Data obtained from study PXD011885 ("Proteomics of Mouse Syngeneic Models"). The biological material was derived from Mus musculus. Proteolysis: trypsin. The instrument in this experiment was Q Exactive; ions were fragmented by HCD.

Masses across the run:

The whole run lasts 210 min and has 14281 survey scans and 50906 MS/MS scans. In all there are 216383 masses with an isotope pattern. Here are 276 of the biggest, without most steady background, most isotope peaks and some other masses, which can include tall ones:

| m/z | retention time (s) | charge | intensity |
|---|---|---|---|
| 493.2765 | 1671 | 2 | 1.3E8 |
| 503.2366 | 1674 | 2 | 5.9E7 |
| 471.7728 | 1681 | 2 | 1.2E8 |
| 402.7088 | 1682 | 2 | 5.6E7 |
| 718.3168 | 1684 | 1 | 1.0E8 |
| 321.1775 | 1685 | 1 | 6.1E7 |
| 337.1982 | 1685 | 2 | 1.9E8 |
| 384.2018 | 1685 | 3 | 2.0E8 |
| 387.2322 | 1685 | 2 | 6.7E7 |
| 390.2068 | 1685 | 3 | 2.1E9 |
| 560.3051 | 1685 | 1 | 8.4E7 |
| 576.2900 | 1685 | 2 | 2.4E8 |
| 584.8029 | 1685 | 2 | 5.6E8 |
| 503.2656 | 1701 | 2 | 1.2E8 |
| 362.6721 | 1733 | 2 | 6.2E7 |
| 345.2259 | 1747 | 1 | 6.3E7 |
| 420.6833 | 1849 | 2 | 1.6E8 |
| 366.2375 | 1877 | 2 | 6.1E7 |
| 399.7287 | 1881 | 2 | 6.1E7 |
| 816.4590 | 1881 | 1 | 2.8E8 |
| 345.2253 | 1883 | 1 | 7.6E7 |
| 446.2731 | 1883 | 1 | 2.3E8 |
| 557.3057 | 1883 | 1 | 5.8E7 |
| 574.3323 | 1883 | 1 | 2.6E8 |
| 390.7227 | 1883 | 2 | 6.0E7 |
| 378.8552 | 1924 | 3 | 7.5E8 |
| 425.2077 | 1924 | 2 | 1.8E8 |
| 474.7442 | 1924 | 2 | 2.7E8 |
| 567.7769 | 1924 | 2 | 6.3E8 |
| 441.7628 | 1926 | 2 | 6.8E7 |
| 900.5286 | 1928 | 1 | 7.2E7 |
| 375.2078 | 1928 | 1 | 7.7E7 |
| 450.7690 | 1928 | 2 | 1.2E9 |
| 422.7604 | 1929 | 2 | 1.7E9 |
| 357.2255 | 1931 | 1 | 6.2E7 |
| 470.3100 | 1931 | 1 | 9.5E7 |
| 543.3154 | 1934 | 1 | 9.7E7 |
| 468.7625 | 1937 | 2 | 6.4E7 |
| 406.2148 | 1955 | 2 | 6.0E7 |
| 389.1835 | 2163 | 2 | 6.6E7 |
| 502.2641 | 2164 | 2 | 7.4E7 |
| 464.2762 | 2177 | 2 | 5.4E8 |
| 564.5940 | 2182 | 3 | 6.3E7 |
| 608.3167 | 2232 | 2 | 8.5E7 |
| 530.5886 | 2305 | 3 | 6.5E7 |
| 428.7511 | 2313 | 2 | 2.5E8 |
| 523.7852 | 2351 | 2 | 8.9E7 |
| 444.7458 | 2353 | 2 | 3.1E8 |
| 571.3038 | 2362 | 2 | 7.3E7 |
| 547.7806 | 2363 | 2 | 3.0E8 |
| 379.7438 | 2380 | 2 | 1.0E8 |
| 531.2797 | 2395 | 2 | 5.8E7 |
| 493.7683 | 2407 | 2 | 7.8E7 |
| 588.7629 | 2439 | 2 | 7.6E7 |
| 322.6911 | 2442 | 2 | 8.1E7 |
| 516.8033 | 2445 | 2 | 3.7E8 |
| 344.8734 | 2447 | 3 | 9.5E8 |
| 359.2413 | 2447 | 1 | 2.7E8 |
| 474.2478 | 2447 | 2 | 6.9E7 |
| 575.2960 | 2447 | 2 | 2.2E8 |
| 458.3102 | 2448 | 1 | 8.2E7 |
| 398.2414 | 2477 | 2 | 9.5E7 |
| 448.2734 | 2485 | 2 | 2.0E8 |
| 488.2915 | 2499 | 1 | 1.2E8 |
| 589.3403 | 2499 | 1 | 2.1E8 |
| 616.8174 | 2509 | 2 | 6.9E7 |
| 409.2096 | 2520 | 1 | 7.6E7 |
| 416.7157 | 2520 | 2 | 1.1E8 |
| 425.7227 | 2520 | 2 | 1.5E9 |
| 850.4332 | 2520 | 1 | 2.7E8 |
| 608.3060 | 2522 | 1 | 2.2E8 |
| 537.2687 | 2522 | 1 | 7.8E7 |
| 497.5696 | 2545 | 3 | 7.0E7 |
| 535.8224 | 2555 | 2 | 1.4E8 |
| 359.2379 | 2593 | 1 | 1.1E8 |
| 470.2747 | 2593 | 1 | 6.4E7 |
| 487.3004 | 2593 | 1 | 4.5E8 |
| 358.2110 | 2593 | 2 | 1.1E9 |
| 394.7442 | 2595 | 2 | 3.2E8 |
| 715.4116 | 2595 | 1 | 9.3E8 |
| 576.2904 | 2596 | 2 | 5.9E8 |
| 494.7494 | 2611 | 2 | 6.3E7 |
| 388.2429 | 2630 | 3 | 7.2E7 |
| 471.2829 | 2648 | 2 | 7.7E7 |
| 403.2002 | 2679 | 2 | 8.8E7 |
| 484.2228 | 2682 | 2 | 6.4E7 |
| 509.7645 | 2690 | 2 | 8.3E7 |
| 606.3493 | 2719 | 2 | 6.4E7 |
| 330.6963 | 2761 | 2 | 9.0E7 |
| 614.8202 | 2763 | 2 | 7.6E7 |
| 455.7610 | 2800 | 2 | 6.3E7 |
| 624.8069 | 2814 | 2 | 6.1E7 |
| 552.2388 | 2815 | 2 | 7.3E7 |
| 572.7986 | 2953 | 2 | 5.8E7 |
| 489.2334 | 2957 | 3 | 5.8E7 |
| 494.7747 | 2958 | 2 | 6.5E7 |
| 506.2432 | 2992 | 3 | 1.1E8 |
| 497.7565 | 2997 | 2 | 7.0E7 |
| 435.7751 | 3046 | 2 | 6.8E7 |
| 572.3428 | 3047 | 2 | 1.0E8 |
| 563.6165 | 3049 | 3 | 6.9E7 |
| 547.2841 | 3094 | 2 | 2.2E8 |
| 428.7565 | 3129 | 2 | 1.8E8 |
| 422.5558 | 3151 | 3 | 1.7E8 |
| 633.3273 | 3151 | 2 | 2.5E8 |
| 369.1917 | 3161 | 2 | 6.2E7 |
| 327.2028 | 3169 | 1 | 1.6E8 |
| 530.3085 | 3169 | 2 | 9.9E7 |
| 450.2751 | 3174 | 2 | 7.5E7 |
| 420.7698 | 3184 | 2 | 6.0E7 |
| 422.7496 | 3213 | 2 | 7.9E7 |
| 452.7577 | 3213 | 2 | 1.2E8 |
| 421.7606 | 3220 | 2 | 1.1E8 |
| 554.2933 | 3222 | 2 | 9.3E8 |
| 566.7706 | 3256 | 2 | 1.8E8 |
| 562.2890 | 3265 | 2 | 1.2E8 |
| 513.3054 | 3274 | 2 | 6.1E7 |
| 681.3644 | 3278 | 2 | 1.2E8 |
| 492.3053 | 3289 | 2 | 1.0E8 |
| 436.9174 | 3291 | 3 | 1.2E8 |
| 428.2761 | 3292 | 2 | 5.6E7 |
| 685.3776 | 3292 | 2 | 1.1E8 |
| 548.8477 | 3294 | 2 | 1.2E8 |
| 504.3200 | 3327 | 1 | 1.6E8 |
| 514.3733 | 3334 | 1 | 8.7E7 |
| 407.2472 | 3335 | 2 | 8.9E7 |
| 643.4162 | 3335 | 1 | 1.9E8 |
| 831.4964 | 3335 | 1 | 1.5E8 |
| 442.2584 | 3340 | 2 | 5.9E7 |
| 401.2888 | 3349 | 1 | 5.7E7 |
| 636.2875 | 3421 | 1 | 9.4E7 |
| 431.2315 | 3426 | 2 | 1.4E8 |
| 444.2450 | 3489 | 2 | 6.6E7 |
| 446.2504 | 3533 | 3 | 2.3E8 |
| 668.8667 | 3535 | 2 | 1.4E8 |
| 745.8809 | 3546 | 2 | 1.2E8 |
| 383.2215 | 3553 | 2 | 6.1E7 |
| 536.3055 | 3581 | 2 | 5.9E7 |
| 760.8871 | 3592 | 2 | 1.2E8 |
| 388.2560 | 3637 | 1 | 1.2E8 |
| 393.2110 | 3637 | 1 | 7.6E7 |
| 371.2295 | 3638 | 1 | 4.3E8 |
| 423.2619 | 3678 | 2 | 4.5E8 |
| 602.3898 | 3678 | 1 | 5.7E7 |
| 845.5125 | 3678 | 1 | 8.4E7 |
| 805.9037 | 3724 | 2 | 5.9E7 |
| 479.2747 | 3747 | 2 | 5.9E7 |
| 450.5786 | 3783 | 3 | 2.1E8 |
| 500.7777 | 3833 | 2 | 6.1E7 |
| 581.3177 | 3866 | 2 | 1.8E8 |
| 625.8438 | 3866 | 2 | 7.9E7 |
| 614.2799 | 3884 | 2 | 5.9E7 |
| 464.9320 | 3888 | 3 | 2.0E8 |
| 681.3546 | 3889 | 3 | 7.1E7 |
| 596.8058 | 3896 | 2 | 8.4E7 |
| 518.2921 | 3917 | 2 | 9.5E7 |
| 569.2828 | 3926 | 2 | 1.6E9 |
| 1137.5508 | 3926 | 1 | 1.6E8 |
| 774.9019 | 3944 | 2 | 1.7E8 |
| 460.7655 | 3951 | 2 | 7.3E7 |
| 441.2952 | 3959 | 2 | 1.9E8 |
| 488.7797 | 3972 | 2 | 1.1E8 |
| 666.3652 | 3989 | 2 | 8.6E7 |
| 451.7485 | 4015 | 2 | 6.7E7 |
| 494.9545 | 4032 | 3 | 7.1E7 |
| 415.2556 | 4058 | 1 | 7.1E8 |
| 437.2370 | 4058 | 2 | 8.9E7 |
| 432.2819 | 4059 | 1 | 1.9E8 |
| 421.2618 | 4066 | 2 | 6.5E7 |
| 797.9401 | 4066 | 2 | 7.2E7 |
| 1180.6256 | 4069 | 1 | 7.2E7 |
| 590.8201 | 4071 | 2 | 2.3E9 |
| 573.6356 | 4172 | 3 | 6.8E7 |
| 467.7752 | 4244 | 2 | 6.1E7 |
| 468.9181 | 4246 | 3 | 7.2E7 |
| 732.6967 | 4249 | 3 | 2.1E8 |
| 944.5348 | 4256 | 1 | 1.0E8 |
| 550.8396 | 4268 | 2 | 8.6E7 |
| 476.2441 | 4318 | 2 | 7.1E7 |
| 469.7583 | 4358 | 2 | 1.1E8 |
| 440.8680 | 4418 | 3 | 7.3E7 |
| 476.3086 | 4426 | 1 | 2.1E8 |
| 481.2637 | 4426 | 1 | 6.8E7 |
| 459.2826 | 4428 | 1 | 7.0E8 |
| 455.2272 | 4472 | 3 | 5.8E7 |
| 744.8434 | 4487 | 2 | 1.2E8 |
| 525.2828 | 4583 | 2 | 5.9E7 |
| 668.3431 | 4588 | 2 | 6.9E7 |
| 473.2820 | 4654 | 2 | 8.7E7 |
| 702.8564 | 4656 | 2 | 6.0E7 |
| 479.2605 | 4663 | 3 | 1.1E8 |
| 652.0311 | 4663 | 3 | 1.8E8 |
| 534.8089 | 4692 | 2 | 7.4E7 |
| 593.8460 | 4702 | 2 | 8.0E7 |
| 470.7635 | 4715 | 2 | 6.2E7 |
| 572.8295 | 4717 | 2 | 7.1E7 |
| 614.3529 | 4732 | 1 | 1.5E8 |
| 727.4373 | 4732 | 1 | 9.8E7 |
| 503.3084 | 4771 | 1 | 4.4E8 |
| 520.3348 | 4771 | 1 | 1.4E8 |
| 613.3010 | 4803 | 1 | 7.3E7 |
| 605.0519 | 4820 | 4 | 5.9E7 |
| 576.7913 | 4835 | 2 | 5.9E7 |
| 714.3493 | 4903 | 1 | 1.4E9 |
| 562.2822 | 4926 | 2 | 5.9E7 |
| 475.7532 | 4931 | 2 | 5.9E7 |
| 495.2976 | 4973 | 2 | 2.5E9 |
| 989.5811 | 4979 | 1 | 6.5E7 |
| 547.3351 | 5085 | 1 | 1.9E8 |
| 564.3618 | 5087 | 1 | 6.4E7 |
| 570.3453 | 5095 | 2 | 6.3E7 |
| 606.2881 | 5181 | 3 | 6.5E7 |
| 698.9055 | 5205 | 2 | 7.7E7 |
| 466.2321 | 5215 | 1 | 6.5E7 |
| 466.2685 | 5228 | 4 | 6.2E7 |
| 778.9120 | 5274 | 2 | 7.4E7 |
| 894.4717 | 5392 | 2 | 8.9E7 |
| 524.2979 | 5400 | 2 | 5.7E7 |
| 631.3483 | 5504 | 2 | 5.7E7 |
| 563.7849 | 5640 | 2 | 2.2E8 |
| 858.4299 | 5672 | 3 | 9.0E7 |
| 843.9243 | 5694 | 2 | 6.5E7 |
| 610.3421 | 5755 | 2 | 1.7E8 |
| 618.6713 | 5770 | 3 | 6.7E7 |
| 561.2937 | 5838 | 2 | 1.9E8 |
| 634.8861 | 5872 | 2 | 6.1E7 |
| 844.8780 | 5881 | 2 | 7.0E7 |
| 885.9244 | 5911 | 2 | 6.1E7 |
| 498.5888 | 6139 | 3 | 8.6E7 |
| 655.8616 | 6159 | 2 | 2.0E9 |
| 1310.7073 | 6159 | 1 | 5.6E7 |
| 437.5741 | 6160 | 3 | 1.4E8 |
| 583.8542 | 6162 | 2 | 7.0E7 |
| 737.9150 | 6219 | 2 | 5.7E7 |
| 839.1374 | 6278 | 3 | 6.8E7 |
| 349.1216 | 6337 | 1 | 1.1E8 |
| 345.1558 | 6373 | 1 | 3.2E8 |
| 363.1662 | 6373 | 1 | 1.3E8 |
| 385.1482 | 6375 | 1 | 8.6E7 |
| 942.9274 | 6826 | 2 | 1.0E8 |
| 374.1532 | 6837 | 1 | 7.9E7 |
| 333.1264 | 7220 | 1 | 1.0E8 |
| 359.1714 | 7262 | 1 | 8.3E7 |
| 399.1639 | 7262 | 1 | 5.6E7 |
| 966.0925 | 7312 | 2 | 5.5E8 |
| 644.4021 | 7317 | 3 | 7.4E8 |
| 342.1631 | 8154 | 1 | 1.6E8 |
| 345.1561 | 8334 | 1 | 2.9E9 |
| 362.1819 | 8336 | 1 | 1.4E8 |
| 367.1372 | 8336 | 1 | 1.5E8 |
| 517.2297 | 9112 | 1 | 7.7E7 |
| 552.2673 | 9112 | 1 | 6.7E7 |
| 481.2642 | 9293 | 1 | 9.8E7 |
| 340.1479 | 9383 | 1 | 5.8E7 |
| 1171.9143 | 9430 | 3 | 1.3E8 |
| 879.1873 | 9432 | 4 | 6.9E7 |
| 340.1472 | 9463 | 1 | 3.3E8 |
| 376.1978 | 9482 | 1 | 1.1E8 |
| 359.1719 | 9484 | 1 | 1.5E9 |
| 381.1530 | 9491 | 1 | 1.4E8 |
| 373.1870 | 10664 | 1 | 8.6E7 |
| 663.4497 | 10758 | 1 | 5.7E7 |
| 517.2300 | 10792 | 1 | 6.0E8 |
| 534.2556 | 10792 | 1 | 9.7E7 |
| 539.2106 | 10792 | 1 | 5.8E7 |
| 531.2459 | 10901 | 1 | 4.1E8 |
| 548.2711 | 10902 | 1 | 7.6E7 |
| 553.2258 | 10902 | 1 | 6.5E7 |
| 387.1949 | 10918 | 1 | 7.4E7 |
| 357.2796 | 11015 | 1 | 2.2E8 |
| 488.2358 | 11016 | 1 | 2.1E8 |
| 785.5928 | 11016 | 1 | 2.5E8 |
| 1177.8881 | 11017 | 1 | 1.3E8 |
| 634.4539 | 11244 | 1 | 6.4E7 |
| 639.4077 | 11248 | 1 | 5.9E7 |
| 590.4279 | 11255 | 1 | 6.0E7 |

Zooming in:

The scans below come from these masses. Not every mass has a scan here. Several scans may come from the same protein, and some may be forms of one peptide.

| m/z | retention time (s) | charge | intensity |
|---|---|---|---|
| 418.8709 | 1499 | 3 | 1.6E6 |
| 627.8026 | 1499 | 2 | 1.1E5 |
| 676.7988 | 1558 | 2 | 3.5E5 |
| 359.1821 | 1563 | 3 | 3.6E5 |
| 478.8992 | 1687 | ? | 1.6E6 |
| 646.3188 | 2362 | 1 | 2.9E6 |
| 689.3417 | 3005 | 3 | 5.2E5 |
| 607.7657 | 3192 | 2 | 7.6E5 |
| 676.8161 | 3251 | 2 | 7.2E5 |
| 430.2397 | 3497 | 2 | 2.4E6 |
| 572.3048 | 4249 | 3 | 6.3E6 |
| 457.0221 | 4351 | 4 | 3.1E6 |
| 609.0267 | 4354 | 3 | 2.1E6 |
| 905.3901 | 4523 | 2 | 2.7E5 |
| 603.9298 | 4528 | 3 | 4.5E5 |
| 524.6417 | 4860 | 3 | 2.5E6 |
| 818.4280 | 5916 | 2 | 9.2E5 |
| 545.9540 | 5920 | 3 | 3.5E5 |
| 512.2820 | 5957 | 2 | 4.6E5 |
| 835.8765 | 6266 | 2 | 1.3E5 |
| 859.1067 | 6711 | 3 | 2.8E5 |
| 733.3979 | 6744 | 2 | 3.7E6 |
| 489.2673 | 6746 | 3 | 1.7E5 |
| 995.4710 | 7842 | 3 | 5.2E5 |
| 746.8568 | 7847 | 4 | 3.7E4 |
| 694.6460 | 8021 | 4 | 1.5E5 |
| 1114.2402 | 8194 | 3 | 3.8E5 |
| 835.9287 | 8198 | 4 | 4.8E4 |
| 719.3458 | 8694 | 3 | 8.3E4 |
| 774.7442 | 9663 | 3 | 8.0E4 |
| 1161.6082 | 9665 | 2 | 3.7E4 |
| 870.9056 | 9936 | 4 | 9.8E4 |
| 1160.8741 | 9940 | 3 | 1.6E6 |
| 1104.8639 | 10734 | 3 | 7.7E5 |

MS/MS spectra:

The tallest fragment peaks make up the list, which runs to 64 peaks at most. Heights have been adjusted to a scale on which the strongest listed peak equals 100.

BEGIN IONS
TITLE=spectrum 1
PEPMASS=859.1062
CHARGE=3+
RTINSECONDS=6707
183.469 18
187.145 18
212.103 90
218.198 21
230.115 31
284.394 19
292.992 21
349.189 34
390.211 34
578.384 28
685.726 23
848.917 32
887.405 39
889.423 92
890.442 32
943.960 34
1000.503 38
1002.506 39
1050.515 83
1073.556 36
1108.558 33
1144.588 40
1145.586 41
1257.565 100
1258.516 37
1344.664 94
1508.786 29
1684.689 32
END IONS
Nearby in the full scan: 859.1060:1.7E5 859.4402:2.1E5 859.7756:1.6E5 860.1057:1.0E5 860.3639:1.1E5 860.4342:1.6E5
Peak annotations:
- y3, 390.211
- y7, 889.423
- y8, 1002.506
- y9, 1073.556
- y10, 1144.588
- y12, 1344.664
- y19(2+), 1050.515
- b3, 230.115
- b3-18, 212.103
- y10+i, 1145.586
What it could be:
1. GTAFVTLLNGEQAEAAINTFHQSR | good, 90%
Source protein: Ribonucleoprotein PTB-binding 1 (Raver1, Q9CW46)

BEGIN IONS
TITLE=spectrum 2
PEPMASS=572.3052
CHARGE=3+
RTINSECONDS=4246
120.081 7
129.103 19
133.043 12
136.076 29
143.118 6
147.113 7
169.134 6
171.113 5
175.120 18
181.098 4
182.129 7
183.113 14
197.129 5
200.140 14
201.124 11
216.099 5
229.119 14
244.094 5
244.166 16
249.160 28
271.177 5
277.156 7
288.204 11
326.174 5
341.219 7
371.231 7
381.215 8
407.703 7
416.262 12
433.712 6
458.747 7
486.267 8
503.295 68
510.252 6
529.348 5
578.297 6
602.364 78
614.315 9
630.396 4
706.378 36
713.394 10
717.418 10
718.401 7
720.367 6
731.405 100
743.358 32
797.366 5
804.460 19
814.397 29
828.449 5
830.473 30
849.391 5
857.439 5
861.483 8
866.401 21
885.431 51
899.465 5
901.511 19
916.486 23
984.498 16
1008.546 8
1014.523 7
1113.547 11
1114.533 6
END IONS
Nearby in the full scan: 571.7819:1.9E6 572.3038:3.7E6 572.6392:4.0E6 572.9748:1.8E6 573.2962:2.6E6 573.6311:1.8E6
Peak annotations:
- y1, 175.120
- y2, 288.204
- y3, 416.262
- y4, 503.295
- y5, 602.364
- y6, 731.405
- y7, 830.473
- y8, 901.511
- b3, 371.231
- b5, 614.315
- b6, 743.358
- b7, 814.397
- b7(2+), 407.703
- b8, 885.431
- b9, 984.498
- b10, 1113.547
- y2-17, 271.177
- y4-17, 486.267
- y6-18, 713.394
- b7-17, 797.366
- a8, 857.439
- int. AV-28, 143.118
- int. AV, 171.113
- int. ID-28, 201.124
- int. SQ, 216.099
- int. ID, 229.119
- int. DQ, 244.094
What it could be:
1. KEIDQEAAVEVSQLR | firm, 99%
Source protein: Cytochrome b-c1 complex subunit Rieske, mitochondrial (Uqcrfs1, Q9CR68)

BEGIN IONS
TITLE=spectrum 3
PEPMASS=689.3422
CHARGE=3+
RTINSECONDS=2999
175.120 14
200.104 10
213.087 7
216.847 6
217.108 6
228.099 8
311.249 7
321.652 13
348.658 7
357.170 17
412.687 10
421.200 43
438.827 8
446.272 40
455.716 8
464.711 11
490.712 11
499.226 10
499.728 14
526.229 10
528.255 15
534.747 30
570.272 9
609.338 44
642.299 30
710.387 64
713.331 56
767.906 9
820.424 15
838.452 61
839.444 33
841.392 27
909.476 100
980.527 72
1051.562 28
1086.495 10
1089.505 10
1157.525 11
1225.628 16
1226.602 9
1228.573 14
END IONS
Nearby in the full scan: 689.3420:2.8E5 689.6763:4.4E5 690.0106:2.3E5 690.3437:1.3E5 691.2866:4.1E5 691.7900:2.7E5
Peak annotations:
- y1, 175.120
- y4, 446.272
- y5, 609.338
- y6, 710.387
- y7, 838.452
- y8, 909.476
- y9, 980.527
- y10, 1051.562
- y12, 1225.628
- b4, 528.255
- b5, 642.299
- b5(2+), 321.652
- b6, 713.331
- b6(2+), 357.170
- b7, 841.392
- b7(2+), 421.200
- b8(2+), 464.711
- b10, 1086.495
- b11, 1157.525
- b12, 1228.573
- y7-18, 820.424
- b6-17(2+), 348.658
- b7-17(2+), 412.687
- b8-18(2+), 455.716
- b9-18(2+), 499.226
- b9-17(2+), 499.728
- b10-18(2+), 534.747
- b11-18(2+), 570.272
- int. AQ, 200.104
What it could be:
1. NRQENAQSSAAAQTYSLAR | firm, 99%
Source protein: Linker for activation of T-cells family member 2 (Lat2, Q9JHL0)

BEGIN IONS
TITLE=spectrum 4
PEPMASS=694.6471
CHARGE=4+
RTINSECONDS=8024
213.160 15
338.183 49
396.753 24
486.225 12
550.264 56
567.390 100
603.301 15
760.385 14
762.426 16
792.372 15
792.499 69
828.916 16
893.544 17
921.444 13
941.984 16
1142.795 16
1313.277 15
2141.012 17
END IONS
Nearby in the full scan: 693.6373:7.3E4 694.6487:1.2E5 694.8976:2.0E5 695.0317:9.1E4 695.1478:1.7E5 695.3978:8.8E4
Peak annotations:
- y5, 567.390
- y7, 792.499
- y7(2+), 396.753
- y8, 893.544
- b2, 213.160
What it could be:
1. VLVDSLVDDDRTLQSLLTPQPPLLK | tentative, 60%
Source protein: MKIAA0225 protein (Nup205, Q6ZQG1), if the peptide is right

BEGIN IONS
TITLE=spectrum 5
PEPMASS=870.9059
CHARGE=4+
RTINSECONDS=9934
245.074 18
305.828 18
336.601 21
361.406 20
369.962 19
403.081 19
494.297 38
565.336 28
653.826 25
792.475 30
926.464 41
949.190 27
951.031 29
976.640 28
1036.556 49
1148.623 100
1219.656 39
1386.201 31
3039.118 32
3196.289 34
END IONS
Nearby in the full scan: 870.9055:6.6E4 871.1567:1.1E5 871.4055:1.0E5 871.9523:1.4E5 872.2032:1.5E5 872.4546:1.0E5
Peak annotations:
- y4, 494.297
- y5, 565.336
- y7, 792.475
- y10, 1148.623
- y11, 1219.656
What it could be:
1. AGNALGGVDNEEEEELGDEAMMALDQNLASLFK | tentative, 60%
Source protein: Myb-binding protein 1A (Mybbp1a, Q7TPV4), if the peptide is right

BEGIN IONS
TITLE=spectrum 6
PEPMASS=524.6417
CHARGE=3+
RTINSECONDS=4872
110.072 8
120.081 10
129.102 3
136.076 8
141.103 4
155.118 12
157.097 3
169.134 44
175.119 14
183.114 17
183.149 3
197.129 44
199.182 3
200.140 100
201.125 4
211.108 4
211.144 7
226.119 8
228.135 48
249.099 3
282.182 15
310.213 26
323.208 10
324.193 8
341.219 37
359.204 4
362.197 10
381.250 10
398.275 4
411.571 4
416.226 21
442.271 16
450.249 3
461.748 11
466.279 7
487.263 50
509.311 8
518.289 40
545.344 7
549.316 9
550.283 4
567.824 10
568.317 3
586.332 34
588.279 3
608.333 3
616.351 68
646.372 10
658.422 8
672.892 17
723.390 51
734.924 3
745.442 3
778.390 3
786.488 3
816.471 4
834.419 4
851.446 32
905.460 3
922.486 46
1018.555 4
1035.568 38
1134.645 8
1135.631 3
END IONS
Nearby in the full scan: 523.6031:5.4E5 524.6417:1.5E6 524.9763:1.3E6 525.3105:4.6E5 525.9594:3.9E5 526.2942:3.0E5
Peak annotations:
- y1, 175.119
- y3, 359.204
- y4, 416.226
- y5, 487.263
- y6, 586.332
- y7, 723.390
- y7(2+), 362.197
- y8, 851.446
- y9, 922.486
- y9(2+), 461.748
- y10, 1035.568
- y10(2+), 518.289
- y11, 1134.645
- y11(2+), 567.824
- y12(2+), 616.351
- y13(2+), 672.892
- b2, 228.135
- b3, 341.219
- y6-18, 568.317
- y8-17, 834.419
- y9-17, 905.460
- b2-17, 211.108
- b3-18, 323.208
- b3-17, 324.193
- a2, 200.140
- int. PV-28, 169.134
- int. LP-28, 183.149
- int. PV, 197.129
- int. LP, 211.144
- int. AGP, 226.119
- int. LPV, 310.213
- int. PVLA, 381.250
- int. LAQH, 450.249
- int. PVLAQ, 509.311
- int. PVLAQH, 646.372
- immonium H, 110.072
What it could be:
1. NLLPVLAQHVAGPSR | firm, 99%
Source protein: Myb-binding protein 1A (Mybbp1a, Q7TPV4)

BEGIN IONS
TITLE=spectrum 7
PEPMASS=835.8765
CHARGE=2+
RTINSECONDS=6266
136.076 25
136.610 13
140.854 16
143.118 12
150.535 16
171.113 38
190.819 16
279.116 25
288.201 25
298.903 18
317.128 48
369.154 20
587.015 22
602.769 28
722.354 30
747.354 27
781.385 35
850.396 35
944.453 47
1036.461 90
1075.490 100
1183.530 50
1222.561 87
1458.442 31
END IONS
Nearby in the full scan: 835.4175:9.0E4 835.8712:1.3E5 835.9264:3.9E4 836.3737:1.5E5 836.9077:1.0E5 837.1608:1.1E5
Peak annotations:
- y7, 850.396
- y9, 1036.461
- y10, 1183.530
- b2, 171.113
- a2, 143.118
What it could be:
1. VAADMFADGNFNWGR | good, 90%
Source protein: Apoptosis regulator BAX (Bax, Q07813)

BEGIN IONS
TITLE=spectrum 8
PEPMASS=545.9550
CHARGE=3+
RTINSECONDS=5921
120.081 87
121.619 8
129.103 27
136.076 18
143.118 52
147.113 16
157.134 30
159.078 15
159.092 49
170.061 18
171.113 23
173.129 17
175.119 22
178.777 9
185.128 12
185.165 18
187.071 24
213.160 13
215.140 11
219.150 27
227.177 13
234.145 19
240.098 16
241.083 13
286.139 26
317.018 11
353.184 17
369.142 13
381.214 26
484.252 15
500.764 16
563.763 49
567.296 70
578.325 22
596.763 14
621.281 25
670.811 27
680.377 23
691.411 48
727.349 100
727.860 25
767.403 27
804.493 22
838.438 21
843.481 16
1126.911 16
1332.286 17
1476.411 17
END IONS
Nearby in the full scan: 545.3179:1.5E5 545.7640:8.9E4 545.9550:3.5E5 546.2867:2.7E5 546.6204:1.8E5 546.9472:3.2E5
Peak annotations:
- y1, 147.113
- y2, 234.145
- y3, 381.214
- y4, 567.296
- y5, 680.377
- y6, 767.403
- y7, 838.438
- b2, 171.113
- y1-18, 129.103
- a2, 143.118
- immonium F, 120.081
- immonium W, 159.092
What it could be:
1. AVLQEEQASLWFSK | firm, 99%
Source protein: pre-rRNA 2'-O-ribose RNA methyltransferase FTSJ3 (Ftsj3, Q9DBE9)

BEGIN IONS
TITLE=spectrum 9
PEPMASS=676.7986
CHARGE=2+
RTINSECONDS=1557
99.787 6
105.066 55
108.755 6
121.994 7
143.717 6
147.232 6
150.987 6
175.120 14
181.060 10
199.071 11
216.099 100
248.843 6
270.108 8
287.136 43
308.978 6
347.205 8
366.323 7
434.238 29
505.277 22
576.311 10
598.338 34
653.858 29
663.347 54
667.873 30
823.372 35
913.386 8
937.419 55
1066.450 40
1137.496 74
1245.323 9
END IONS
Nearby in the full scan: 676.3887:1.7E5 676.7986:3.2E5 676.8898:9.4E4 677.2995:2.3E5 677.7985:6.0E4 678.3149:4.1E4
Peak annotations:
- y1, 175.120
- y3, 347.205
- y4, 434.238
- y5, 505.277
- y6, 576.311
- y7, 663.347
- y8, 823.372
- y9, 937.419
- y11, 1137.496
- b2, 216.099
- b3, 287.136
- b2-17, 199.071
- b3-17, 270.108
What it could be:
1. SQAENC[Carbamidomethyl]SAASATR | firm, 99%
Source protein: Interferon-inducible protein AIM2 (Aim2, Q91VJ1)

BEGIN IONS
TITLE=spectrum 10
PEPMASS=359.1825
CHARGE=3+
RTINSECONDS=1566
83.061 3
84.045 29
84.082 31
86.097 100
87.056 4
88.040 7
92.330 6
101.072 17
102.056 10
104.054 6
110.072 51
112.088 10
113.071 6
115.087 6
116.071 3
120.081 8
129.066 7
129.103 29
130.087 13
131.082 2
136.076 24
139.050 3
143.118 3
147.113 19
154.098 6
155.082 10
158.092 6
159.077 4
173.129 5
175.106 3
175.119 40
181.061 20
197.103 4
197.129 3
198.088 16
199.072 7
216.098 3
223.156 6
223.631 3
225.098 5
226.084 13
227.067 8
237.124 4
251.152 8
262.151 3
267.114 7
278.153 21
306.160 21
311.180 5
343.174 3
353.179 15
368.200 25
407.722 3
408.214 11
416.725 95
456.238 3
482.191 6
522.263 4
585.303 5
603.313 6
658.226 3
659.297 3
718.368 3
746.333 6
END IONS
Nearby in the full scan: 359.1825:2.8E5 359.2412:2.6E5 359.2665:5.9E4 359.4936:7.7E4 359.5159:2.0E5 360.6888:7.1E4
Peak annotations:
- y1, 175.119
- y2, 262.151
- y4, 522.263
- y6(2+), 368.200
- y7(2+), 416.725
- y7(3+), 278.153
- y1-17, 158.092
- y6-17, 718.368
- y7-18(2+), 407.722
- y7-17(2+), 408.214
- b2-18, 226.084
- b2-17, 227.067
- a1, 101.072
- a2, 216.098
- p-18(3+), 353.179
- int. PGR, 311.180
- immonium Q-17, 84.045
- immonium D, 88.040
- immonium R-17, 112.088
- immonium Y, 136.076
What it could be:
1. QDPGRYPSR | firm, 99%
Source protein: Bromodomain adjacent to zinc finger domain protein 1A (Baz1a, O88379)

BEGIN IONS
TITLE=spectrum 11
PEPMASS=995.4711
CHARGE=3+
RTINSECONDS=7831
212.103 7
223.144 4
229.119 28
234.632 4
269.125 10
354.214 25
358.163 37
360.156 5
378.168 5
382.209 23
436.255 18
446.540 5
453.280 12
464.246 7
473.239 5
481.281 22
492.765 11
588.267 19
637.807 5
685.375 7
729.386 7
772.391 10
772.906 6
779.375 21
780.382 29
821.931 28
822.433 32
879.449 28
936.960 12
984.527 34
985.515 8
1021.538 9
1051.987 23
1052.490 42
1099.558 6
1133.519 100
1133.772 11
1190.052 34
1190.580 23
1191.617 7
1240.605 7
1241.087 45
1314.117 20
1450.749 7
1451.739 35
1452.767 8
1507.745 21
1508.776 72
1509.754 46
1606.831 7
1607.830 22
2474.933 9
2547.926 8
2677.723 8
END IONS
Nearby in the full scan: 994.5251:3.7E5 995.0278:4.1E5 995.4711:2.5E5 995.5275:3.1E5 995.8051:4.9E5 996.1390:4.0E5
Peak annotations:
- y5, 685.375
- y7(2+), 464.246
- y8, 984.527
- y8(2+), 492.765
- y9, 1099.558
- y13(2+), 772.391
- y14(2+), 821.931
- y15(2+), 879.449
- y16(2+), 936.960
- y18(2+), 1051.987
- y19(2+), 1133.519
- y20(2+), 1190.052
- y21(2+), 1240.605
- y22(2+), 1314.117
- b2, 229.119
- b3, 358.163
- b5-18, 588.267
- int. EFT-18, 360.156
- int. EFT, 378.168
- int. PFLD, 473.239
- y14(2+)+i, 822.433
- y18(2+)+i, 1052.490
What it could be:
1. DLEFTIYDDDDVSPFLDGLEERPQR | firm, 99%
Source protein: Proteasome subunit alpha type-1 (Psma1, Q9R1P4)

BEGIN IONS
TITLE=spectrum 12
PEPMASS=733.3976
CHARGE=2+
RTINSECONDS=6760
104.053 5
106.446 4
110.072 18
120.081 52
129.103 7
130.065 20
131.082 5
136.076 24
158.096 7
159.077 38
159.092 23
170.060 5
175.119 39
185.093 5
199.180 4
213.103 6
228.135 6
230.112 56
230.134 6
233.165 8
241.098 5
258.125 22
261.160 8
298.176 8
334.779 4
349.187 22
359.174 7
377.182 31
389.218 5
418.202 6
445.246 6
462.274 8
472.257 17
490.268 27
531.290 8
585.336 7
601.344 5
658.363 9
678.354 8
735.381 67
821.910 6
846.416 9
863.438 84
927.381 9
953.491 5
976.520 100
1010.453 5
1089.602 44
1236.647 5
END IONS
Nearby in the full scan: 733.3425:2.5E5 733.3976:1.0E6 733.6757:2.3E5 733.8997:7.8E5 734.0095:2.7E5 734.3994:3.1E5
Peak annotations:
- y1, 175.119
- y3, 418.202
- y4, 531.290
- y5, 678.354
- y6, 735.381
- y7, 863.438
- y8, 976.520
- y9, 1089.602
- b2, 159.077
- b3, 230.112
- b4, 377.182
- b5, 490.268
- y7-17, 846.416
- b4-18, 359.174
- b5-18, 472.257
- b6-18, 585.336
- a2, 131.082
- a4, 349.187
- a5, 462.274
- int. FL-28, 233.165
- int. FL, 261.160
- int. FIQ, 389.218
- immonium F, 120.081
What it could be:
1. TGAFLLQGFIQDR | firm, 99%
Source protein: Apoptosis regulator BAX (Bax, Q07813)

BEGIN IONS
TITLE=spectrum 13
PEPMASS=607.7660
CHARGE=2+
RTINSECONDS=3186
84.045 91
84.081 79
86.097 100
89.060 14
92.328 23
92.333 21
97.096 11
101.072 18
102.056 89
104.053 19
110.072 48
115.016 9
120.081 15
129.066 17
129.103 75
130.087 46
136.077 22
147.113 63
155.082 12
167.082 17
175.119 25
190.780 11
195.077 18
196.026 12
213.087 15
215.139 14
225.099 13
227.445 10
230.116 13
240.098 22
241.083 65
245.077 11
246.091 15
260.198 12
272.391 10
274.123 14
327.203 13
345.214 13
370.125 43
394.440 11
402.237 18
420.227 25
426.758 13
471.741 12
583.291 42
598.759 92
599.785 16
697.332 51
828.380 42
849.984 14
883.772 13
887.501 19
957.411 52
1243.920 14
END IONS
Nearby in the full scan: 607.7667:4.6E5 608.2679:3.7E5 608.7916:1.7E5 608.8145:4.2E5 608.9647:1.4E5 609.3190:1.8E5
Peak annotations:
- y1, 147.113
- y2, 260.198
- y3, 420.227
- y4, 583.291
- y5, 697.332
- y6, 828.380
- y7, 957.411
- y1-18, 129.103
- y1-17, 130.087
- b2-18, 240.098
- b2-17, 241.083
- b3-17, 370.125
- a1, 101.072
- a2, 230.116
- p-18(2+), 598.759
- int. MN, 246.091
- int. C[Carbamidomethyl]I, 274.123
- immonium E-18, 84.045
- immonium K-17, 84.081
- immonium L/I, 86.097
- immonium E, 102.056
- immonium M, 104.053
- immonium Y, 136.077
What it could be:
1. QEEMNYC[Carbamidomethyl]IK | firm, 99%
Source protein: Bromodomain adjacent to zinc finger domain protein 1A (Baz1a, O88379)

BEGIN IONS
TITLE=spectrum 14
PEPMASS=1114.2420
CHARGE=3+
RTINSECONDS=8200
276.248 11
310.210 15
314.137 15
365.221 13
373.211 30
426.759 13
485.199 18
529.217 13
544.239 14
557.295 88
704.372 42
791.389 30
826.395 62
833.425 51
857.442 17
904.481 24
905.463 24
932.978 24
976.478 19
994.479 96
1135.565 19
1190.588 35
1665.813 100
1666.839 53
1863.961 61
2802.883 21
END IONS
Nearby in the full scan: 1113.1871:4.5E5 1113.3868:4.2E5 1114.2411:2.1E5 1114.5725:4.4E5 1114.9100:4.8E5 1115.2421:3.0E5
Peak annotations:
- y3, 373.211
- y5, 557.295
- y6, 704.372
- y7, 791.389
- y8, 904.481
- y15, 1665.813
- y15(2+), 833.425
- y17, 1863.961
- b8, 826.395
- b10, 994.479
- b12, 1190.588
- y10-17, 1135.565
- b10-18, 976.478
- int. PTD, 314.137
- int. PAPV, 365.221
- int. PNSGE, 485.199
What it could be:
1. ILDPNSGEPAPVLSSPTPTDLSTFLSFPSPEK | good, 90%
Source protein: Ran GTPase-activating protein 1 (Rangap1, P46061)

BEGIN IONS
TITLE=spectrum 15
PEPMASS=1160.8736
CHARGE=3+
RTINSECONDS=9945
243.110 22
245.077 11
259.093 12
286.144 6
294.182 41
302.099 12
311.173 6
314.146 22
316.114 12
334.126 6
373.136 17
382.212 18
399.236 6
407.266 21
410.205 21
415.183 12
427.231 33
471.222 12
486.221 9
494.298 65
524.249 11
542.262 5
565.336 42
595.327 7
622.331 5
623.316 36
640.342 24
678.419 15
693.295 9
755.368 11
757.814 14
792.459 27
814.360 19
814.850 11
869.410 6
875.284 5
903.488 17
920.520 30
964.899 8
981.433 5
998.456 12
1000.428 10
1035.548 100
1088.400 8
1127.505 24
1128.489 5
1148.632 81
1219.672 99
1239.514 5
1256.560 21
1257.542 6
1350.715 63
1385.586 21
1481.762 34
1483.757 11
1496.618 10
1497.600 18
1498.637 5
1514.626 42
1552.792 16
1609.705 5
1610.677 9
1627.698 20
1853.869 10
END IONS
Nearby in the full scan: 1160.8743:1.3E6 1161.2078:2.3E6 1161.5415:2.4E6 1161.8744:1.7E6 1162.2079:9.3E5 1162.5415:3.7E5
Peak annotations:
- y2, 294.182
- y3, 407.266
- y4, 494.298
- y5, 565.336
- y6, 678.419
- y7, 792.459
- y8, 920.520
- y9, 1035.548
- y10, 1148.632
- y11, 1219.672
- y12, 1350.715
- y13, 1481.762
- y14, 1552.792
- y17, 1853.869
- b3, 243.110
- b4, 314.146
- b5, 427.231
- b8, 640.342
- b9, 755.368
- b10, 869.410
- b11, 998.456
- b12, 1127.505
- b14, 1385.586
- b15, 1514.626
- b16, 1627.698
- y8-17, 903.488
- b5-17, 410.205
- b7-17, 524.249
- b8-18, 622.331
- b8-17, 623.316
- b11-17, 981.433
- b13-17, 1239.514
- b15-18, 1496.618
- b15-17, 1497.600
- b16-18, 1609.705
- b16-17, 1610.677
- a5, 399.236
- int. DE, 245.077
- int. EE, 259.093
- int. GDE, 302.099
- int. DEA, 316.114
- int. AMM, 334.126
- int. NEE, 373.136
- int. ELGD, 415.183
- int. LDQN, 471.222
What it could be:
1. AGNALGGVDNEEEEELGDEAMMALDQNLASLFK | firm, 99%
Source protein: Myb-binding protein 1A (Mybbp1a, Q7TPV4)

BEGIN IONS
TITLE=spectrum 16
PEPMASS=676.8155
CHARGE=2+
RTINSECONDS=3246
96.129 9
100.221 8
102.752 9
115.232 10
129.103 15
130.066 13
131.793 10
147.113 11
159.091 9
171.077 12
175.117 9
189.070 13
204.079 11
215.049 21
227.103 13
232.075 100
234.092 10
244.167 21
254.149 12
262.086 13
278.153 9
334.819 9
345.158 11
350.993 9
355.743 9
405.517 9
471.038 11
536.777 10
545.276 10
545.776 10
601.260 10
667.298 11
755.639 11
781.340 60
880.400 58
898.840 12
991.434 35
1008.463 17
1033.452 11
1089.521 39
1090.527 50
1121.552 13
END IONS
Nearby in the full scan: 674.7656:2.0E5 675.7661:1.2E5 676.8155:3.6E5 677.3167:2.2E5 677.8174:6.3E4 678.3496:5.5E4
Peak annotations:
- y1, 147.113
- y2, 278.153
- y7, 781.340
- y8, 880.400
- y9, 1008.463
- y10, 1121.552
- b2, 232.075
- b3, 345.158
- y1-18, 129.103
- y9-17, 991.434
- a2, 204.079
What it could be:
1. AC[Carbamidomethyl]LQVGTSEEMK | firm, 99%
Source protein: Nuclear pore complex protein Nup214 (Nup214, Q80U93)

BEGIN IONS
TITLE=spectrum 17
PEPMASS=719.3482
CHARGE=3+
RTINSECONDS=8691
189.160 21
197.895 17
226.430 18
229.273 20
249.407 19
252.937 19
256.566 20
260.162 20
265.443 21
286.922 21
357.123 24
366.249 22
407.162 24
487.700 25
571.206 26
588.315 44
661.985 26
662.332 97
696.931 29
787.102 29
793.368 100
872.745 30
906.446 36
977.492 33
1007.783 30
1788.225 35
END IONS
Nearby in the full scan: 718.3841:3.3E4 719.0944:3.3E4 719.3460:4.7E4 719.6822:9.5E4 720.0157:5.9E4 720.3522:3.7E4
Peak annotations:
- y5, 662.332
- y6, 793.368
- y7, 906.446
- y8, 977.492
- b3-18, 357.123
What it could be:
1. ENMAIIESYGAALMEVVC[Carbamidomethyl]R | tentative, 60%
Source protein: MKIAA0225 protein (Nup205, Q6ZQG1), if the peptide is right

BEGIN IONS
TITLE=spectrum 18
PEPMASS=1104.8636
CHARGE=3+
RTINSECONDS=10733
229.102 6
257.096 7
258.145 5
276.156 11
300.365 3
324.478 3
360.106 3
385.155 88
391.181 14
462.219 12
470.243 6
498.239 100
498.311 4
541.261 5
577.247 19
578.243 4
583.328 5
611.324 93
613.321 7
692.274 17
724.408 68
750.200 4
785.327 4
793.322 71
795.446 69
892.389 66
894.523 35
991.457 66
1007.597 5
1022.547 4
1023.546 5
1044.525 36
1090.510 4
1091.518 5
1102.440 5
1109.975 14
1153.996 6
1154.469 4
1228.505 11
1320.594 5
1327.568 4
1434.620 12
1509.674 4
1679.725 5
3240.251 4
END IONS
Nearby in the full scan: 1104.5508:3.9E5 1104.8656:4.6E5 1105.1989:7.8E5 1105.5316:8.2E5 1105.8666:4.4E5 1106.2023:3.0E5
Peak annotations:
- y2, 276.156
- y3, 391.181
- y4, 462.219
- y5, 577.247
- y6, 692.274
- y7, 793.322
- y8, 892.389
- y9, 991.457
- y13, 1434.620
- y20(2+), 1109.975
- b2, 257.096
- b3, 385.155
- b4, 498.239
- b5, 611.324
- b6, 724.408
- b7, 795.446
- b8, 894.523
- b9, 1007.597
- y2-18, 258.145
- a2, 229.102
- a4, 470.243
- a5, 583.328
- int. DED, 360.106
- int. PVTNE, 541.261
What it could be:
1. C[Pyro-carbamidomethyl]LQLILAVLSPVTNEDEDDNVVVTDDADEK | fair, 75%
Source protein: Myb-binding protein 1A (Mybbp1a, Q7TPV4), if the peptide is right

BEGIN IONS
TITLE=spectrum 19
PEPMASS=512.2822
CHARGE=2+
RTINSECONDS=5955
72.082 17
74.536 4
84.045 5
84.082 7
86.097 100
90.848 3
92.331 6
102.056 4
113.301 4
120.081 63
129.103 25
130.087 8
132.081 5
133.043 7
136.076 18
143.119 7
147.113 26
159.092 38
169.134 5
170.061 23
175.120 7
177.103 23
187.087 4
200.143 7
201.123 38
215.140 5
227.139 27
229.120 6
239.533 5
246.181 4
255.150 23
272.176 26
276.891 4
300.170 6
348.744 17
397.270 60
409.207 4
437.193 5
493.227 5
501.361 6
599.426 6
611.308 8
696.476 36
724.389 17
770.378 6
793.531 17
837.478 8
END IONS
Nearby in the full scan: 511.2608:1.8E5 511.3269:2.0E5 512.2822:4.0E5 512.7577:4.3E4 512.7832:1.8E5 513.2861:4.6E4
Peak annotations:
- y1, 147.113
- y2, 246.181
- y5, 611.308
- y6, 724.389
- y7, 837.478
- b2, 300.170
- y1-18, 129.103
- y1-17, 130.087
- a2, 272.176
- immonium V, 72.082
- immonium K-17, 84.082
- immonium L/I, 86.097
- immonium Y, 136.076
- immonium W, 159.092
What it could be:
1. WLLSDYVK | firm, 99%
Source protein: Cleavage and polyadenylation specificity factor subunit 3 (Cpsf3, Q9QXK7)

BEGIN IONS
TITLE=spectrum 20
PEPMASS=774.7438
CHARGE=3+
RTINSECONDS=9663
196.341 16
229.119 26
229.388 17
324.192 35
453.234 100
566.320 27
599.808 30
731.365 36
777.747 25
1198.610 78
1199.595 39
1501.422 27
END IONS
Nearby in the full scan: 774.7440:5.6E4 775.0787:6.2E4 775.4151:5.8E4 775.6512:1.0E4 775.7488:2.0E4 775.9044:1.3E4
Peak annotations:
- y6, 731.365
- y10, 1198.610
- y10(2+), 599.808
- b3, 324.192
- b4, 453.234
- b5, 566.320
- int. VE, 229.119
What it could be:
1. [Gln->pyro-Glu]-QLVEIILTAC[Carbamidomethyl]PQELIQAEDR | good, 90%
Source protein: MKIAA0225 protein (Nup205, Q6ZQG1)

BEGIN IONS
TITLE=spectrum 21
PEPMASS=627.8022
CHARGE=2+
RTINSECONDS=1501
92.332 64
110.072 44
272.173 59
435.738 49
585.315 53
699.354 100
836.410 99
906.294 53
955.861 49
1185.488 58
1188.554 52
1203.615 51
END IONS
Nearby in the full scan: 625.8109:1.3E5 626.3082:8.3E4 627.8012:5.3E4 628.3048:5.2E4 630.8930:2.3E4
Peak annotations:
- y2, 272.173
- y5, 585.315
- y6, 699.354
- y7, 836.410
- immonium H, 110.072
What it could be:
1. PSSFHNNAQPR | good, 90%
Source protein: Bromodomain adjacent to zinc finger domain protein 1A (Baz1a, O88379)

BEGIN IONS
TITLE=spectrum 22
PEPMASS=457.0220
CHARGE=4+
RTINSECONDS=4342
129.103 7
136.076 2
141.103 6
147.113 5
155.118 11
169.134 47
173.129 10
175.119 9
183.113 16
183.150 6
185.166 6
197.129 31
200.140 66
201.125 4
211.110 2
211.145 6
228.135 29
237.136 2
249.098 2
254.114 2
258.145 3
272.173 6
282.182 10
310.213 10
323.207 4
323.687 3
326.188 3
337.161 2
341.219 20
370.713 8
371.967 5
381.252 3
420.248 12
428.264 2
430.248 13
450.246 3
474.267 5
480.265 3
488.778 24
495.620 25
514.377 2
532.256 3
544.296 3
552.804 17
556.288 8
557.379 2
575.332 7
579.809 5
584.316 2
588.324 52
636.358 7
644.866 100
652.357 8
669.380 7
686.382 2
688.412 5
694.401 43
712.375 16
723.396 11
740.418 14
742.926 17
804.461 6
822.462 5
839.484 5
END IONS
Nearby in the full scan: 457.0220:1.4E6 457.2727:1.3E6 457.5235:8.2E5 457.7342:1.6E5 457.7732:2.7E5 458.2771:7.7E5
Relative to scan 6, the neutral mass is about 253.16 Da heavier. Shared peaks include scan 6's b2, b3 and y1. Moved by the same mass, divided by the ion's charge: that scan's y4 to 669.380 (y6 here), y5 to 740.418 (y7 here), y6 to 839.484 (y8 here), y7(2+) to 488.778 (y9(2+) here), y9(2+) to 588.324 (y11(2+) here).
Peak annotations:
- y1, 175.119
- y2, 272.173
- y6, 669.380
- y7, 740.418
- y7(2+), 370.713
- y8, 839.484
- y8(2+), 420.248
- y9(2+), 488.778
- y9(3+), 326.188
- y10(2+), 552.804
- y11(2+), 588.324
- y12(2+), 644.866
- y12(3+), 430.248
- y13(2+), 694.401
- y14(2+), 742.926
- y14(3+), 495.620
- y14(4+), 371.967
- b2, 228.135
- b3, 341.219
- y6-17, 652.357
- y7-17, 723.396
- y8-17, 822.462
- y9-17(2+), 480.265
- y10-17(2+), 544.296
- y11-17(2+), 579.809
- y12-17(2+), 636.358
- b2-17, 211.110
- b3-18, 323.207
- a2, 200.140
- int. PV-28, 169.134
- int. LP-28, 183.150
- int. PV, 197.129
- int. LP, 211.145
- int. HV, 237.136
- int. LPV, 310.213
- int. AQH, 337.161
- int. PVLA, 381.252
- int. LAQH, 450.246
What it could be:
1. NLLPVLAQHVAGPSRPR | firm, 99%
Source protein: Myb-binding protein 1A (Mybbp1a, Q7TPV4)

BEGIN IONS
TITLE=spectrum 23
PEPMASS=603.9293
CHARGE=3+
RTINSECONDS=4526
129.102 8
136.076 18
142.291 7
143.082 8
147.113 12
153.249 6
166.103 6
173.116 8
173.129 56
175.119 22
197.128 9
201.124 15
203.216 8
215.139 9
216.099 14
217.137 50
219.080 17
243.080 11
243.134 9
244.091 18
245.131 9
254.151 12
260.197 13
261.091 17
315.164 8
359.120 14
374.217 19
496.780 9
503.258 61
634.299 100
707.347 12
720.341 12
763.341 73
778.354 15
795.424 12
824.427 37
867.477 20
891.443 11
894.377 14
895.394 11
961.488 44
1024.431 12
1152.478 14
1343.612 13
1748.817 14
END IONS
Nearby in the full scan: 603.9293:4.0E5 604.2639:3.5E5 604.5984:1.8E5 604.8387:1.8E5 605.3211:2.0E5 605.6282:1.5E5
Peak annotations:
- y1, 175.119
- y3, 374.217
- y4, 503.258
- y5, 634.299
- y6, 763.341
- y7, 894.377
- y9, 1152.478
- b2, 201.124
- b3, 315.164
- a2, 173.129
- int. NE-28, 216.099
- int. EM-18, 243.080
- int. NE, 244.091
- int. EM, 261.091
- int. NED, 359.120
What it could be:
1. TVNEDVEEMEMEQAR | firm, 99%
Source protein: Bromodomain adjacent to zinc finger domain protein 1A (Baz1a, O88379)

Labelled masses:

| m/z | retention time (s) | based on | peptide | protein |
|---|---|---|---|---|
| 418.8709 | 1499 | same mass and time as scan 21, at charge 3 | PSSFHNNAQPR | Baz1a |
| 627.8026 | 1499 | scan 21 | PSSFHNNAQPR | Baz1a |
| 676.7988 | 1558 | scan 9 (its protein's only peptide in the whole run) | SQAENC[Carbamidomethyl]SAASATR | Aim2 (rests on one peptide) |
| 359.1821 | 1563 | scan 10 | QDPGRYPSR | Baz1a |
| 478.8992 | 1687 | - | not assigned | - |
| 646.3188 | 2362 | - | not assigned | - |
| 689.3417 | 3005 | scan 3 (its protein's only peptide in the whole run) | NRQENAQSSAAAQTYSLAR | Lat2 (rests on one peptide) |
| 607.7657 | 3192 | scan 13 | QEEMNYC[Carbamidomethyl]IK | Baz1a |
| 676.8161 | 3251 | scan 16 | AC[Carbamidomethyl]LQVGTSEEMK | Nup214 |
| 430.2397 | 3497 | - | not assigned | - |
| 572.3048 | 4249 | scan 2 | KEIDQEAAVEVSQLR | Uqcrfs1 |
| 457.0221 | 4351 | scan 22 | NLLPVLAQHVAGPSRPR | Mybbp1a |
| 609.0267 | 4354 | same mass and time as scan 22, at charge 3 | NLLPVLAQHVAGPSRPR | Mybbp1a |
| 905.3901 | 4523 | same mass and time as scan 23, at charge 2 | TVNEDVEEMEMEQAR | Baz1a |
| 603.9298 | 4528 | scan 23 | TVNEDVEEMEMEQAR | Baz1a |
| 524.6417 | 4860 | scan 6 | NLLPVLAQHVAGPSR | Mybbp1a |
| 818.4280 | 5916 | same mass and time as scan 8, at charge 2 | AVLQEEQASLWFSK | Ftsj3 |
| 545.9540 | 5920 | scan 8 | AVLQEEQASLWFSK | Ftsj3 |
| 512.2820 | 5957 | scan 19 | WLLSDYVK | Cpsf3 |
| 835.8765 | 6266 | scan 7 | VAADMFADGNFNWGR | Bax |
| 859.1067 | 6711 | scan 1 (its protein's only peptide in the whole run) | GTAFVTLLNGEQAEAAINTFHQSR | Raver1 (rests on one peptide) |
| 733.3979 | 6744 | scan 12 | TGAFLLQGFIQDR | Bax |
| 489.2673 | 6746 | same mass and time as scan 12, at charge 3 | TGAFLLQGFIQDR | Bax |
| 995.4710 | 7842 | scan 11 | DLEFTIYDDDDVSPFLDGLEERPQR | Psma1 |
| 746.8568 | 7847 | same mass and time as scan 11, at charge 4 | DLEFTIYDDDDVSPFLDGLEERPQR | Psma1 |
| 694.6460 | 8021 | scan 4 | VLVDSLVDDDRTLQSLLTPQPPLLK (uncertain) | Nup205, if the peptide is right |
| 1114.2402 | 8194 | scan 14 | ILDPNSGEPAPVLSSPTPTDLSTFLSFPSPEK | Rangap1 |
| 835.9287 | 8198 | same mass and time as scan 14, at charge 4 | ILDPNSGEPAPVLSSPTPTDLSTFLSFPSPEK | Rangap1 |
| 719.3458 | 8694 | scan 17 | ENMAIIESYGAALMEVVC[Carbamidomethyl]R (uncertain) | Nup205, if the peptide is right |
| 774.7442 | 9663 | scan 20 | [Gln->pyro-Glu]-QLVEIILTAC[Carbamidomethyl]PQELIQAEDR | Nup205 |
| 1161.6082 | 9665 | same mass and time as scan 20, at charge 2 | [Gln->pyro-Glu]-QLVEIILTAC[Carbamidomethyl]PQELIQAEDR | Nup205 |
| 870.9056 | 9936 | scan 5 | AGNALGGVDNEEEEELGDEAMMALDQNLASLFK (uncertain) | Mybbp1a, if the peptide is right |
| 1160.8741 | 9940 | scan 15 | AGNALGGVDNEEEEELGDEAMMALDQNLASLFK | Mybbp1a |
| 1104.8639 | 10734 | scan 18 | C[Pyro-carbamidomethyl]LQLILAVLSPVTNEDEDDNVVVTDDADEK (uncertain) | Mybbp1a, if the peptide is right |

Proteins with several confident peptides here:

- Scans 6, 15 and 22: 3 peptides of Myb-binding protein 1A (Mybbp1a, Q7TPV4). These scans cover residues 765-797 and 1006-1022 of its 1344 residues. Scans 5 and 18 may belong here too.
- Scans 7 and 12: 2 peptides of Apoptosis regulator BAX (Bax, Q07813). These scans cover residues 22-34 and 95-109 of its 192 residues.
- Scans 10, 13, 21 and 23: 4 peptides of Bromodomain adjacent to zinc finger domain protein 1A (Baz1a, O88379). These scans cover residues 760-768, 843-853, 1032-1046 and 1290-1298 of its 1555 residues.